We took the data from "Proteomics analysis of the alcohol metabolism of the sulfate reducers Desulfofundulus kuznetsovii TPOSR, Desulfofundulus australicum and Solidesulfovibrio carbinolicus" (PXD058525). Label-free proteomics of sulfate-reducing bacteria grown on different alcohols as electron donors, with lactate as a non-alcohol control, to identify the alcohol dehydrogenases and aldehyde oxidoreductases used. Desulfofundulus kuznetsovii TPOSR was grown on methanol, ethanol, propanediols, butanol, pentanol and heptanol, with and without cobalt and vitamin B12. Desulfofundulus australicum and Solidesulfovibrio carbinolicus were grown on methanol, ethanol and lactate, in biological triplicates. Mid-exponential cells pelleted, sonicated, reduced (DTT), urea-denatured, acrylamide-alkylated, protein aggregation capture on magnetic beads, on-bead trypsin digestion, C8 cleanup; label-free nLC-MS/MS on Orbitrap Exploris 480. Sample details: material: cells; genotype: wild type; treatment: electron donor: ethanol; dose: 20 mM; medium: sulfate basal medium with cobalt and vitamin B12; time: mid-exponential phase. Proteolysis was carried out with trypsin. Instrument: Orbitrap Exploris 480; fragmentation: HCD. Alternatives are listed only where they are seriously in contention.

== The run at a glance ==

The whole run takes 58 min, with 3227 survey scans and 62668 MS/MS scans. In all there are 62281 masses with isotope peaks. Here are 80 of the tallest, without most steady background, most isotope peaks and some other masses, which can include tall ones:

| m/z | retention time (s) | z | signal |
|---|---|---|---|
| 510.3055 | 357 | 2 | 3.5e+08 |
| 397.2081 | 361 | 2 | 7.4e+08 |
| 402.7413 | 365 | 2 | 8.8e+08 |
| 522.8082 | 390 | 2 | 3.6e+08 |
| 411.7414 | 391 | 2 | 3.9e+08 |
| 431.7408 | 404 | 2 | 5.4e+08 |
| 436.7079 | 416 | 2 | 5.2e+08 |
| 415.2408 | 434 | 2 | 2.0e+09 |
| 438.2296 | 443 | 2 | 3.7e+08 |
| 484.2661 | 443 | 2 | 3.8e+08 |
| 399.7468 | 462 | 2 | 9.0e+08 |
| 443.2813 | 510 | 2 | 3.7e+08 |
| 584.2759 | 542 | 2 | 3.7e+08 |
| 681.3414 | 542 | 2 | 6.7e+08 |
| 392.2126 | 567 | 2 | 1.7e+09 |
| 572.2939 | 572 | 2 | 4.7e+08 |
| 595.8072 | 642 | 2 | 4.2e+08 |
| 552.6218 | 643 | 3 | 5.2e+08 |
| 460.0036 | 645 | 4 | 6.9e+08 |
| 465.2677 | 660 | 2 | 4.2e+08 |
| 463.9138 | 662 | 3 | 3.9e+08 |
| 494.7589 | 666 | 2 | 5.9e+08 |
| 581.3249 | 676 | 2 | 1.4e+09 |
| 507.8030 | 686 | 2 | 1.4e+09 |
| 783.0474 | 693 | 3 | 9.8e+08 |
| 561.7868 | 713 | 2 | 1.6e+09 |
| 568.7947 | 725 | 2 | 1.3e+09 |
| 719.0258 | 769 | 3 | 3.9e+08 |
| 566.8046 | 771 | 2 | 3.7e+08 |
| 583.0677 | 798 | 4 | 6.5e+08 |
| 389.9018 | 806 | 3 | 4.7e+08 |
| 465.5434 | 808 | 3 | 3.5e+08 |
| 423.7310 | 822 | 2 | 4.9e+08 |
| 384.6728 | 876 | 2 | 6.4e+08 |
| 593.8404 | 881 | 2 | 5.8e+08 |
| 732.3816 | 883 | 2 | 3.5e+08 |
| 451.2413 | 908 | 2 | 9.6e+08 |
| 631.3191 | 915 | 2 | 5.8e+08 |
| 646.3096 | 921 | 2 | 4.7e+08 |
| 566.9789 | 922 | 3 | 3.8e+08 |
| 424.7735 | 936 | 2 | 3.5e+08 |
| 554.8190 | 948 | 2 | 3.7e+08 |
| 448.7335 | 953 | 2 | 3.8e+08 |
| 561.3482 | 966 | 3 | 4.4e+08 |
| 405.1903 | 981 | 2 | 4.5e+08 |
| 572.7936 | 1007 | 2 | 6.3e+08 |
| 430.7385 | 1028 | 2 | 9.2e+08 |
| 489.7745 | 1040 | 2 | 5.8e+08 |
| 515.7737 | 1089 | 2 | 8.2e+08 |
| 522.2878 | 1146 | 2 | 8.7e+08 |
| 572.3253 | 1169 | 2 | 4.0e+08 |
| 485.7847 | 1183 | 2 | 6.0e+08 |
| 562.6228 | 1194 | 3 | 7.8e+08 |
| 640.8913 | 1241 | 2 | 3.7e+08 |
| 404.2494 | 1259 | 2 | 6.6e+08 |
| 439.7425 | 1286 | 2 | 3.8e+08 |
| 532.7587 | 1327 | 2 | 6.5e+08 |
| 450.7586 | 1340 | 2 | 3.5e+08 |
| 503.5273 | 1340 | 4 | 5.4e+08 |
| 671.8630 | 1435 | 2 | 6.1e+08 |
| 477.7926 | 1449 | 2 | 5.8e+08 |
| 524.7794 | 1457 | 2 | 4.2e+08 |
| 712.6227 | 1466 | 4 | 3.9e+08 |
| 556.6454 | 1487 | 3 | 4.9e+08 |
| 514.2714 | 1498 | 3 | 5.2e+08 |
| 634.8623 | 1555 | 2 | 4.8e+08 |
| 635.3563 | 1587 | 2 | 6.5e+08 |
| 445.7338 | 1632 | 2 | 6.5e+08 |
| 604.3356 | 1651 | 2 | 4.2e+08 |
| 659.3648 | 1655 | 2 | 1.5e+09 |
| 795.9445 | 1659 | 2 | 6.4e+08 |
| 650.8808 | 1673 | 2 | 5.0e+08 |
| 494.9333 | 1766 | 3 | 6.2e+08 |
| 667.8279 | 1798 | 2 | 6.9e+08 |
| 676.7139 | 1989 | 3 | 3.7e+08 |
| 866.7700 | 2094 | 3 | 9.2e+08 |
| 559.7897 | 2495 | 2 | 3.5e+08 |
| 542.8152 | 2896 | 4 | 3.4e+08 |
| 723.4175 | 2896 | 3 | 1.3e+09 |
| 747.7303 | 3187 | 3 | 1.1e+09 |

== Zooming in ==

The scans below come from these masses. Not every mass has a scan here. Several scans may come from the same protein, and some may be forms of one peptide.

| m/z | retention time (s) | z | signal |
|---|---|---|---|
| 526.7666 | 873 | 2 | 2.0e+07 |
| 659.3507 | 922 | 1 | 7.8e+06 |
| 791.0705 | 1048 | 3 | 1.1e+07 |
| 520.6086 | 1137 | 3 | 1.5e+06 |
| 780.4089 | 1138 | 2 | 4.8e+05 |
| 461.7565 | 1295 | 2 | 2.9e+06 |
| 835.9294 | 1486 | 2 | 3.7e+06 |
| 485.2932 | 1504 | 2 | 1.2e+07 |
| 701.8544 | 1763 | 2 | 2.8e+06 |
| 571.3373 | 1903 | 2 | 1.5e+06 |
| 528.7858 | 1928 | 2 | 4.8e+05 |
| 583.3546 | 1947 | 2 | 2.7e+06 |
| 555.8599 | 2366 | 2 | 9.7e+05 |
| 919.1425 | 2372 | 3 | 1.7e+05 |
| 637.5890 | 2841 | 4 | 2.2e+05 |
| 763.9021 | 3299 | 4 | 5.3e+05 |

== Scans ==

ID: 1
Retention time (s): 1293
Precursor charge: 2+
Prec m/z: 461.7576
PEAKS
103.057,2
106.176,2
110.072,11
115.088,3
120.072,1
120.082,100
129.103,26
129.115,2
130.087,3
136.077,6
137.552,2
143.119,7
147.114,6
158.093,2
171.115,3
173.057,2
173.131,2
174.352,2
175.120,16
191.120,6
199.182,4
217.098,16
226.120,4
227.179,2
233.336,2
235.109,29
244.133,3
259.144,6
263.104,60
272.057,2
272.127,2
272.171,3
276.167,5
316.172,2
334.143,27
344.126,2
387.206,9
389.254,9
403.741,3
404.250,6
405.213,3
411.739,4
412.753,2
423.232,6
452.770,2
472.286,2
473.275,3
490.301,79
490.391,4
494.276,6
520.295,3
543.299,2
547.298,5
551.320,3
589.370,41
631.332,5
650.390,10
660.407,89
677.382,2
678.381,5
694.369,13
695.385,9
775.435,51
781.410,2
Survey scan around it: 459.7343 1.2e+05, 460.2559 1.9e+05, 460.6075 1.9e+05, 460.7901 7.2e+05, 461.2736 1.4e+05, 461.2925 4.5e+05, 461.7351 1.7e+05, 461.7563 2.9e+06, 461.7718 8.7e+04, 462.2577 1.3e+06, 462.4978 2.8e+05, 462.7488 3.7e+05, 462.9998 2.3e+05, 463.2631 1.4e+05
Annotation:
175.120	y1+
276.167	y2+
389.254	y3+
490.301	y4+
589.370	y5+
660.407	y6+
775.435	y7+
263.104	b2+
334.143	b3+
158.093	y1-NH3+
259.144	y2-NH3+
472.286	y4-H2O+
473.275	y4-NH3+
235.109	a2+
143.119	int(AV-CO)
171.115	int(AV)
120.082	Imm-F
129.115	Imm-R
Suggested sequence: FDAVTLTR - confident, 99%

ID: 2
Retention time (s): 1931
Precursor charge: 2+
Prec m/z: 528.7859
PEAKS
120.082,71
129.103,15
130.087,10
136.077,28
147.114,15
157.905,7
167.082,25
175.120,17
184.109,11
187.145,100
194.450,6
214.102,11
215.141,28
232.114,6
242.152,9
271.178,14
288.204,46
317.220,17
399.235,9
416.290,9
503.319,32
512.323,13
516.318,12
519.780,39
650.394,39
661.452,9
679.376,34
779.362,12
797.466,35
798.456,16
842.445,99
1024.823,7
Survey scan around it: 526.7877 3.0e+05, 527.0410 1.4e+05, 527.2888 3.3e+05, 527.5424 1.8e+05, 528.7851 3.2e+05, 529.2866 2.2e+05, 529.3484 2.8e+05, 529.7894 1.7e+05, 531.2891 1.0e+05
Annotation:
147.114	y1+
317.220	y3+
416.290	y4+
503.319	y5+
650.394	y6+
797.466	y7+
399.235	y7++
129.103	y1-H2O+
130.087	y1-NH3+
779.362	b7-H2O+
232.114	a2+
519.780	p-H2O++
120.082	Imm-F
Suggested sequence: QMFFSVGLK - confident, 99%

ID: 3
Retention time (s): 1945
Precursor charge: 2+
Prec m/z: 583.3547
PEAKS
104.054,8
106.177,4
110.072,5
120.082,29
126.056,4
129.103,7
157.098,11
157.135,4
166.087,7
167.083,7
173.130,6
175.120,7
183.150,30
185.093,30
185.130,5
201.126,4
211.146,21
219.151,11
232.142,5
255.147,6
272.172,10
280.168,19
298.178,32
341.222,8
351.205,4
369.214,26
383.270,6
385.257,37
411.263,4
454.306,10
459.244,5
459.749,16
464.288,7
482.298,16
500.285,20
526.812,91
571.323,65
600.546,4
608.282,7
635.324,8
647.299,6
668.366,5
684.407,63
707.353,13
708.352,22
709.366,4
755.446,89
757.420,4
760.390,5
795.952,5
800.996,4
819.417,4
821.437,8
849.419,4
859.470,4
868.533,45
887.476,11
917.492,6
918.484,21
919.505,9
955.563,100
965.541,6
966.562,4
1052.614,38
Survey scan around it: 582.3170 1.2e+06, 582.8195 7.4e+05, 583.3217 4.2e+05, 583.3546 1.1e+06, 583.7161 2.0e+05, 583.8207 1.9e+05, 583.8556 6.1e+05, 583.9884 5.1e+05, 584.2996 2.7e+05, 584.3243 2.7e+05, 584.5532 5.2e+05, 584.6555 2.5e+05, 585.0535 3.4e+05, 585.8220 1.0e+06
Annotation:
175.120	y1+
272.172	y2+
385.257	y3+
500.285	y4+
571.323	y5+
684.407	y6+
755.446	y7+
868.533	y8+
955.563	y9+
1052.614	y10+
526.812	y10++
211.146	b2+
298.178	b3+
411.263	b4+
482.298	b5+
255.147	y2-NH3+
280.168	b3-H2O+
464.288	b5-H2O+
183.150	a2+
383.270	a4+
454.306	a5+
157.098	int(PS-CO)
157.135	int(LA-CO)
167.083	int(PS-H2O)
173.130	int(SL-CO)
185.093	int(PS)
185.130	int(LA)
201.126	int(SL)
369.214	int(PSLA)
Suggested sequence: IPSLALADLPR - confident, 99%

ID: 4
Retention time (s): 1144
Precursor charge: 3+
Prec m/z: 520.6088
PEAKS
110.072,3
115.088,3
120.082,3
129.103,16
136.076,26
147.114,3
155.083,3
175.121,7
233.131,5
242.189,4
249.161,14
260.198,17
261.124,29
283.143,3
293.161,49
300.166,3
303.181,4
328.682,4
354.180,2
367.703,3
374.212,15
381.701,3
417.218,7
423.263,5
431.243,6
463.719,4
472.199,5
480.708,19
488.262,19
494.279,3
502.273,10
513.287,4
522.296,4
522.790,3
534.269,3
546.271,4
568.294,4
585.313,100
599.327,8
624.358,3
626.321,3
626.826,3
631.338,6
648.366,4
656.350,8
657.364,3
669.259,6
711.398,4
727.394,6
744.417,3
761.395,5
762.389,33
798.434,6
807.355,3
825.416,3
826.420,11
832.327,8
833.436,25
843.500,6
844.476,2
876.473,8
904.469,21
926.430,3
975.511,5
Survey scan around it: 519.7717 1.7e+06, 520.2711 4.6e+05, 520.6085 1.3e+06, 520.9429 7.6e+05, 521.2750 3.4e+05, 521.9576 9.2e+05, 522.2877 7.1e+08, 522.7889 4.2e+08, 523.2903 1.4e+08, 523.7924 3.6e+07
Annotation:
175.121	y1+
303.181	y3+
431.243	y4+
488.262	y5+
585.313	y6+
293.161	y6++
656.350	y7+
328.682	y7++
727.394	y8+
798.434	y9+
242.189	b2+
502.273	b4+
599.327	b5+
300.166	b5++
762.389	b6+
381.701	b6++
833.436	b7+
417.218	b7++
904.469	b8+
975.511	b9+
568.294	y6-NH3+
876.473	a8+
155.083	int(PG)
233.131	int(PY-CO)
261.124	int(PY)
283.143	int(PGQ)
354.180	int(APGQ)
136.076	Imm-Y
Suggested sequence: KIEMPYAAAPGQAGR - confident, 99%

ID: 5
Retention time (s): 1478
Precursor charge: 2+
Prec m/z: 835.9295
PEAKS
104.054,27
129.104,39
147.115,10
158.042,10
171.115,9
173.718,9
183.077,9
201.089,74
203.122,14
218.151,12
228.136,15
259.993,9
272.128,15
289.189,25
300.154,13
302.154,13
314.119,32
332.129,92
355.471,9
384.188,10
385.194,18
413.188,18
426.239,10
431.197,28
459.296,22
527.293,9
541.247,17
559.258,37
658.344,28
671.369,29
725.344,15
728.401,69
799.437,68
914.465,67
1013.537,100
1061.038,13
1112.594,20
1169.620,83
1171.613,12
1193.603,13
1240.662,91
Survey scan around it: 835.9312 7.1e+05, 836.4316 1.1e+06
Annotation:
147.115	y1+
218.151	y2+
289.189	y3+
459.296	y5+
671.369	y7+
728.401	y8+
799.437	y9+
914.465	y10+
1013.537	y11+
1112.594	y12+
1169.620	y13+
1240.662	y14+
201.089	b2+
332.129	b3+
431.197	b4+
559.258	b6+
129.104	y1-H2O+
183.077	b2-H2O+
314.119	b3-H2O+
413.188	b4-H2O+
541.247	b6-H2O+
171.115	int(VA)
228.136	int(VAG)
302.154	int(AMV)
104.054	Imm-M
Suggested sequence: EAMVAGVVDAGPDAVAAK - confident, 99%

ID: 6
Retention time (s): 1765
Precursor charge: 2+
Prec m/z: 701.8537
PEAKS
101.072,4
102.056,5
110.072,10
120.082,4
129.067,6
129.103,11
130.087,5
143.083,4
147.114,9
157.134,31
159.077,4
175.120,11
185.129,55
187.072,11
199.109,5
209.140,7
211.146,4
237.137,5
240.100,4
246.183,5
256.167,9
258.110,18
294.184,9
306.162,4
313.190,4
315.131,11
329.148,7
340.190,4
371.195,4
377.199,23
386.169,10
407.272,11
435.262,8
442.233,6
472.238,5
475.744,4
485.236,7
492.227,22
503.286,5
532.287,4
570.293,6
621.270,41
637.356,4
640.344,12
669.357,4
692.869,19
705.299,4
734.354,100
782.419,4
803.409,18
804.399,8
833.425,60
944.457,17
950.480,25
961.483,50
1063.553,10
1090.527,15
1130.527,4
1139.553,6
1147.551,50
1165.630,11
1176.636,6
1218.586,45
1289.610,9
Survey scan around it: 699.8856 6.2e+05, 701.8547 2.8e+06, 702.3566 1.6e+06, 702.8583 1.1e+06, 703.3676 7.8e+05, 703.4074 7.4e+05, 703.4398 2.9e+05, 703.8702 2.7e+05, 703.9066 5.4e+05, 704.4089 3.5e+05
Annotation:
175.120	y1+
306.162	y2+
377.199	y3+
492.227	y4+
621.270	y5+
734.354	y6+
833.425	y7+
961.483	y8+
1090.527	y9+
1147.551	y10+
1218.586	y11+
185.129	b2+
256.167	b3+
313.190	b4+
442.233	b5+
570.293	b6+
669.357	b7+
944.457	y8-NH3+
472.238	y8-H2O++
1130.527	y10-NH3+
157.134	a2+
129.067	int(AG)
143.083	int(AA)
159.077	int(GE-CO)
187.072	int(GE)
240.100	int(EQ-H2O)
258.110	int(EQ)
315.131	int(GEQ)
329.148	int(AAGE)
386.169	int(AGEQ)
101.072	Imm-Q
102.056	Imm-E
Suggested sequence: LAAGEQVLEDAMR - probable, 90%

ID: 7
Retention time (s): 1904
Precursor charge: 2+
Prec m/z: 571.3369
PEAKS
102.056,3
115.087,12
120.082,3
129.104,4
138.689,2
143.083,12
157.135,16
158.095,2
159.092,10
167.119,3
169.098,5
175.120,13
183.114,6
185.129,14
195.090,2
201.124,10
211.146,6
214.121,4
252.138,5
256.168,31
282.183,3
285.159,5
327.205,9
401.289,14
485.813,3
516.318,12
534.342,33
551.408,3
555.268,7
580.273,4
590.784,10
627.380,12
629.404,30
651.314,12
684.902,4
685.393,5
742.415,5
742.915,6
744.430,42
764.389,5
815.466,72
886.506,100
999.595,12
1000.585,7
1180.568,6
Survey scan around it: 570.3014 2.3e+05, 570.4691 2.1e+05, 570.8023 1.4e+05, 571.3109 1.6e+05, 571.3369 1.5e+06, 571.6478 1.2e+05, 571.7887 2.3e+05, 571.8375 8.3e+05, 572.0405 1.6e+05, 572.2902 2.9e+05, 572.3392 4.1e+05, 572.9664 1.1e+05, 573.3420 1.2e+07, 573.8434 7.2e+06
Annotation:
175.120	y1+
401.289	y3+
516.318	y4+
629.404	y5+
744.430	y6+
815.466	y7+
886.506	y8+
999.595	y9+
143.083	b2+
256.168	b3+
327.205	b4+
158.095	y1-NH3+
115.087	a2+
157.135	int(AI-CO)
185.129	int(AI)
Suggested sequence: AAIAADLDILR - confident, 99%

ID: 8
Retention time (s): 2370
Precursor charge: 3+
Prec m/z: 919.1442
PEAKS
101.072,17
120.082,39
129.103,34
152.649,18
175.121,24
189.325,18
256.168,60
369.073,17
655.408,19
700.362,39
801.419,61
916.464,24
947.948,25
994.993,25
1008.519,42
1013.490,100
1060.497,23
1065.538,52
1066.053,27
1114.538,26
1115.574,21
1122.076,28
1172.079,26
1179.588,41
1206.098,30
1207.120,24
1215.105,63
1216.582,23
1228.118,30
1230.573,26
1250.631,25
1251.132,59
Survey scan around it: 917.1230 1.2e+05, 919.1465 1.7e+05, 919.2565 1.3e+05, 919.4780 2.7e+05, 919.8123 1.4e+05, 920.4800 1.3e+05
Annotation:
175.121	y1+
700.362	y6+
801.419	y7+
1013.490	y9+
1114.538	y10+
1065.538	y18++
1122.076	y19++
1179.588	y20++
1215.105	y21++
1250.631	y22++
256.168	b3+
1206.098	y21-H2O++
101.072	Imm-Q
120.082	Imm-F
1251.132	y22++ isotope
Suggested sequence: AAIAADLDILRQFQDTPDTPEDLAR - probable, 90%

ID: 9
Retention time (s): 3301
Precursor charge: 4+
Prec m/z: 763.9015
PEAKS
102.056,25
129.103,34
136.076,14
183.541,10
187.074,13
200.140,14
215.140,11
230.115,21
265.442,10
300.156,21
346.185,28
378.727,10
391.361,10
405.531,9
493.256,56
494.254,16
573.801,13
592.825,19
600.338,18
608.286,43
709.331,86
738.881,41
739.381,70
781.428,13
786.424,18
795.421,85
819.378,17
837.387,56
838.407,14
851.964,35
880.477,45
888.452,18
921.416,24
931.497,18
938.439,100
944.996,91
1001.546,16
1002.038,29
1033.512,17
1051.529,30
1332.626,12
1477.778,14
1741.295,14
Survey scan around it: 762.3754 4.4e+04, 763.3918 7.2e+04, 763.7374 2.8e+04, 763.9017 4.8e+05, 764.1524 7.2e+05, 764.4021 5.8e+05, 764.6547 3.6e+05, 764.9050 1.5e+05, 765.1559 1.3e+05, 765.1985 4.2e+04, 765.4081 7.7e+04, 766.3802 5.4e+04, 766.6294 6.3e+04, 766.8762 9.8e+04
Annotation:
346.185	y3+
493.256	y4+
608.286	y5+
709.331	y6+
837.387	y7+
938.439	y8+
1051.529	y9+
200.140	b2+
600.338	b6+
592.825	b11++
738.881	b13++
795.421	b14++
851.964	b15++
880.477	b16++
944.996	b17++
1001.546	b18++
819.378	y7-H2O+
921.416	y8-NH3+
1033.512	y9-H2O+
573.801	y10-H2O++
786.424	b14-H2O++
187.074	int(GE)
215.140	int(TL)
230.115	int(TQ)
300.156	int(LGE)
102.056	Imm-E
136.076	Imm-Y
739.381	b13++ isotope
Suggested sequence: AKATLDKMPDLYEILGEILTQTDFGNR - confident, 99%

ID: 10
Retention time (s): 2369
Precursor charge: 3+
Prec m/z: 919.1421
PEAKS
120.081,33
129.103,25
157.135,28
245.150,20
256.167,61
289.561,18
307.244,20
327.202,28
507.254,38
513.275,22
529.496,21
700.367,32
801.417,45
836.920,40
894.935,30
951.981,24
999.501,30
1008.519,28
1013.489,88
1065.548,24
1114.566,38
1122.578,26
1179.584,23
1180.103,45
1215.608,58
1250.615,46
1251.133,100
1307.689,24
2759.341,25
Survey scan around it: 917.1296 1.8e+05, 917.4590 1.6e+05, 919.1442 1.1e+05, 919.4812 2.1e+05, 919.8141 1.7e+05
The same precursor as scan 8 and at about the same time. Shared peaks include scan 8's b3+, y6+, y7+, y9+, y18++, y20++ and y22++.
Annotation:
700.367	y6+
801.417	y7+
1013.489	y9+
507.254	y9++
894.935	y15++
1065.548	y18++
1179.584	y20++
1250.615	y22++
256.167	b3+
327.202	b4+
513.275	b6+
999.501	y17-NH3++
120.081	Imm-F
Suggested sequence: AAIAADLDILRQFQDTPDTPEDLAR - probable, 90%

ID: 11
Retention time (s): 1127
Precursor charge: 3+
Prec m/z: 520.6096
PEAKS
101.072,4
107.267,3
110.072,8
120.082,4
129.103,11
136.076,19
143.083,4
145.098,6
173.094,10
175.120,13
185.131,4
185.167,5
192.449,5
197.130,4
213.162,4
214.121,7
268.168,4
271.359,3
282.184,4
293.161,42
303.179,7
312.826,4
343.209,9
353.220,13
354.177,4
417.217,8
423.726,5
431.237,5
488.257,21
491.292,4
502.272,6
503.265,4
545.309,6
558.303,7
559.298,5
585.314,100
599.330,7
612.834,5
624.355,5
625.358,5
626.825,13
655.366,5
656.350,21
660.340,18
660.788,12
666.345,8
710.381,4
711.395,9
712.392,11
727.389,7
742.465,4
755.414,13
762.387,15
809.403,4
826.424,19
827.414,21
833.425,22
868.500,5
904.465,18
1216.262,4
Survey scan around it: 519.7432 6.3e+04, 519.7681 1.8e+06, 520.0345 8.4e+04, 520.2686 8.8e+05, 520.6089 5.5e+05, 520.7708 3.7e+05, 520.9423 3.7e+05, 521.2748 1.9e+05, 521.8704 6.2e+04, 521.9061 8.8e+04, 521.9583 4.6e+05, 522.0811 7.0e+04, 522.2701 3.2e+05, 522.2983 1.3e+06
The same precursor as scan 4 and at about the same time. Shared peaks include scan 4's y1+, y3+, y4+, y5+, y6+, y6++, y7+ and y8+.
Annotation:
175.120	y1+
303.179	y3+
431.237	y4+
488.257	y5+
585.314	y6+
293.161	y6++
656.350	y7+
727.389	y8+
502.272	b4+
599.330	b5+
762.387	b6+
833.425	b7+
417.217	b7++
904.465	b8+
353.220	b3-H2O+
143.083	int(AA)
214.121	int(AAA)
354.177	int(APGQ)
101.072	Imm-Q
136.076	Imm-Y
Suggested sequence: KIEMPYAAAPGQAGR - confident, 99%

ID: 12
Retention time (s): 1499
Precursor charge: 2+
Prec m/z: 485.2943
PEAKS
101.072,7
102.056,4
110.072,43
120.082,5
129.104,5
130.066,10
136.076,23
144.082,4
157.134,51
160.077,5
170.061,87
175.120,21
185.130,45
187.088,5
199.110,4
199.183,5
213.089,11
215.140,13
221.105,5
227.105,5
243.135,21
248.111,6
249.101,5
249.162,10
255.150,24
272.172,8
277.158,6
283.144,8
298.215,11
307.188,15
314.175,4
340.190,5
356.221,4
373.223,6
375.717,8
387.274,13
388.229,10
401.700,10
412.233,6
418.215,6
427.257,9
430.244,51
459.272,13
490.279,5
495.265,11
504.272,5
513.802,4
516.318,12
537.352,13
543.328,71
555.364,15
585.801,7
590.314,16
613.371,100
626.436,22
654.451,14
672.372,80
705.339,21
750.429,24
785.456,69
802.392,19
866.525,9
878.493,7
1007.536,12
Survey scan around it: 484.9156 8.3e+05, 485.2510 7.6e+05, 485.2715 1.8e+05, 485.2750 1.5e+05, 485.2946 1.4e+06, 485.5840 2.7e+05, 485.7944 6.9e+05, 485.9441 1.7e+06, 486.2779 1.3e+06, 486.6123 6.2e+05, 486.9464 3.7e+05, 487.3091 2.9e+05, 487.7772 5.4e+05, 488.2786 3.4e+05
Annotation:
175.120	y1+
272.172	y2+
373.223	y3+
430.244	y4+
543.328	y5+
672.372	y6+
785.456	y7+
185.130	b2+
298.215	b3+
427.257	b4+
255.150	y2-NH3+
412.233	y4-H2O+
157.134	a2+
356.221	int(LLE)
102.056	Imm-E
Suggested sequence: ALLELGTPR - confident, 99%
Likely interfering peptide: RLVVSVPDMAAAAR/3 at m/z 485.94, with y5+ 459.272, b5+ 555.364, y6+ 590.314, y7+ 705.339, y8+ 802.392

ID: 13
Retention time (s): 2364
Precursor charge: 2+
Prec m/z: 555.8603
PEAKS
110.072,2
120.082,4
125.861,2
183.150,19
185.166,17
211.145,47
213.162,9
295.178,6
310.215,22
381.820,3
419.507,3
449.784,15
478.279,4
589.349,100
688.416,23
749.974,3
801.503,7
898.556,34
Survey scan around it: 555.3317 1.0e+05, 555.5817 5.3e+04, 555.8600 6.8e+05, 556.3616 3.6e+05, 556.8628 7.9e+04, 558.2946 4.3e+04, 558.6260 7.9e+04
Annotation:
589.349	y5+
295.178	y5++
688.416	y6+
801.503	y7+
898.556	y8+
449.784	y8++
213.162	b2+
310.215	b3+
185.166	a2+
183.150	int(PL-CO)
211.145	int(PL)
120.082	Imm-F
Suggested sequence: LVPLVPLFGR - probable, 90%

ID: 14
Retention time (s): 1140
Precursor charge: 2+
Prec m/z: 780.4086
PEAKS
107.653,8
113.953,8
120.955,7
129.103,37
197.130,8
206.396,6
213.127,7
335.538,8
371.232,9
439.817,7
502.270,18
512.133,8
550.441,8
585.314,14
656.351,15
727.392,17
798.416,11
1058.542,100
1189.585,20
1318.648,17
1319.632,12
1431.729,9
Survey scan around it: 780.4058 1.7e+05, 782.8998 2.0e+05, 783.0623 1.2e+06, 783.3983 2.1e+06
The same neutral mass as scan 4, at another charge and at about the same time. Recurring here: scan 4's b4+, y6+, y7+, y8+ and y9+.
Annotation:
585.314	y6+
656.351	y7+
727.392	y8+
798.416	y9+
1058.542	y11+
1189.585	y12+
1318.648	y13+
1431.729	y14+
371.232	b3+
502.270	b4+
Suggested sequence: KIEMPYAAAPGQAGR - confident, 99%

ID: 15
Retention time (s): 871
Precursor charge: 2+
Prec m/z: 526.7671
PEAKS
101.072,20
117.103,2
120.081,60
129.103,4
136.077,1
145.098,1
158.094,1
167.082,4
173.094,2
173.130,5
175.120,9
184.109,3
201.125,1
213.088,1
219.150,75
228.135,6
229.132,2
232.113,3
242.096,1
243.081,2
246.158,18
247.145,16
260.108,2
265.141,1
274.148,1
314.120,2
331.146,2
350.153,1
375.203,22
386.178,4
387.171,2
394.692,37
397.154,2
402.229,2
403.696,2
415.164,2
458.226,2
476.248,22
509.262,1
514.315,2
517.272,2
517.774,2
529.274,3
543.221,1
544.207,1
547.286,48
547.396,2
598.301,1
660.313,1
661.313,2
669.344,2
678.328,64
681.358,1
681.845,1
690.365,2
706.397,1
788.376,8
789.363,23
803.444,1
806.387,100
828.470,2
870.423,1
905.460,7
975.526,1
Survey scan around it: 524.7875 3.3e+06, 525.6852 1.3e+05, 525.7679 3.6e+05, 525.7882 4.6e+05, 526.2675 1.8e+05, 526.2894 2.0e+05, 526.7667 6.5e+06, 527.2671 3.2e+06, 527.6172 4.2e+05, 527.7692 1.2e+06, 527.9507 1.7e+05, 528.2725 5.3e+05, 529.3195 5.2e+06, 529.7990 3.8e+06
Annotation:
175.120	y1+
246.158	y2+
476.248	y4+
547.286	y5+
274.148	y5++
806.387	y7+
403.696	y7++
905.460	y8+
247.145	b2+
375.203	b3+
678.328	b6+
158.094	y1-NH3+
529.274	y5-H2O+
265.141	y5-H2O++
788.376	y7-H2O+
394.692	y7-H2O++
229.132	b2-H2O+
789.363	b7-H2O+
219.150	a2+
145.098	int(AT-CO)
173.094	int(AT)
228.135	int(VQ)
232.113	int(QM-CO)
260.108	int(QM)
331.146	int(QMA)
101.072	Imm-Q
120.081	Imm-F
Suggested sequence: FVQMATEAR - confident, 99%

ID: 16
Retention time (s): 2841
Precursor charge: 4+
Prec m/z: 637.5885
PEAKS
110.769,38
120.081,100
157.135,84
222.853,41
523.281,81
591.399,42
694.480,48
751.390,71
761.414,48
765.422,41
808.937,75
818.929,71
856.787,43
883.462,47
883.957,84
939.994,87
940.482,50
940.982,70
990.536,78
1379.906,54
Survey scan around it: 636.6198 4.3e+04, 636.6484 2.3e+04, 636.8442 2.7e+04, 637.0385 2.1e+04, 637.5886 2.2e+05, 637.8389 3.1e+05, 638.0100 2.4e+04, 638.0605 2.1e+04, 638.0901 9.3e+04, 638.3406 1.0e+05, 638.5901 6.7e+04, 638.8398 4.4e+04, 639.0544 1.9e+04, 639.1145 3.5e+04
Annotation:
523.281	y4+
751.390	y6+
761.414	y12++
818.929	y13++
939.994	y15++
765.422	b8-NH3+
157.135	a2+
Suggested sequence: LAAGEQVLEDAMRLWLLDNPHR - possible, 60% / none of these - possible, 40%

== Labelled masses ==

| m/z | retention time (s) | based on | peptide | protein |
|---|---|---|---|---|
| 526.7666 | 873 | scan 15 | FVQMATEAR | Peptidase M16 (A0A4P6HFW0) |
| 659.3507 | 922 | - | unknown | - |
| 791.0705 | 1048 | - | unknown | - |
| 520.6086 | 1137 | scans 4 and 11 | KIEMPYAAAPGQAGR | Peptidase M16 (A0A4P6HFW0) |
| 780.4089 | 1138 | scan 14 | KIEMPYAAAPGQAGR | Peptidase M16 (A0A4P6HFW0) |
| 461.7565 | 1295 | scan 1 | FDAVTLTR | Peptidase M16 (A0A4P6HFW0) |
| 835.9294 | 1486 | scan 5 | EAMVAGVVDAGPDAVAAK | Peptidase M16 (A0A4P6HFW0) |
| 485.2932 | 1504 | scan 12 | ALLELGTPR | Peptidase M16 (A0A4P6HFW0) |
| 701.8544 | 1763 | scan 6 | LAAGEQVLEDAMR | Peptidase M16 (A0A4P6HFW0) |
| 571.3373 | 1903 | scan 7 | AAIAADLDILR | Peptidase M16 (A0A4P6HFW0) |
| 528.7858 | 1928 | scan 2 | QMFFSVGLK | Peptidase M16 (A0A4P6HFW0) |
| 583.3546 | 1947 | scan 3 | IPSLALADLPR | Peptidase M16 (A0A4P6HFW0) |
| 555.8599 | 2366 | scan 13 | LVPLVPLFGR | Peptidase M16 (A0A4P6HFW0) |
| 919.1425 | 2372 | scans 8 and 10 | AAIAADLDILRQFQDTPDTPEDLAR | Peptidase M16 (A0A4P6HFW0) |
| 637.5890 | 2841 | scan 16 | LAAGEQVLEDAMRLWLLDNPHR (uncertain) | Peptidase M16 (A0A4P6HFW0), if the peptide is right |
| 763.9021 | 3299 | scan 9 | AKATLDKMPDLYEILGEILTQTDFGNR | Peptidase M16 (A0A4P6HFW0) |

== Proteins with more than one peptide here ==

- Scans 1, 2, 3, 4, 5, 6, 7, 8, 9, 10, 11, 12, 13, 14 and 15: 12 peptides of Peptidase M16 (C3Y92_01585, A0A4P6HFW0, Solidesulfovibrio carbinolicus). These scans cover residues 261-275, 335-343, 430-442, 487-522, 565-591, 603-620, 625-651 and 654-662 of its 970 residues. Scan 16 may belong here too.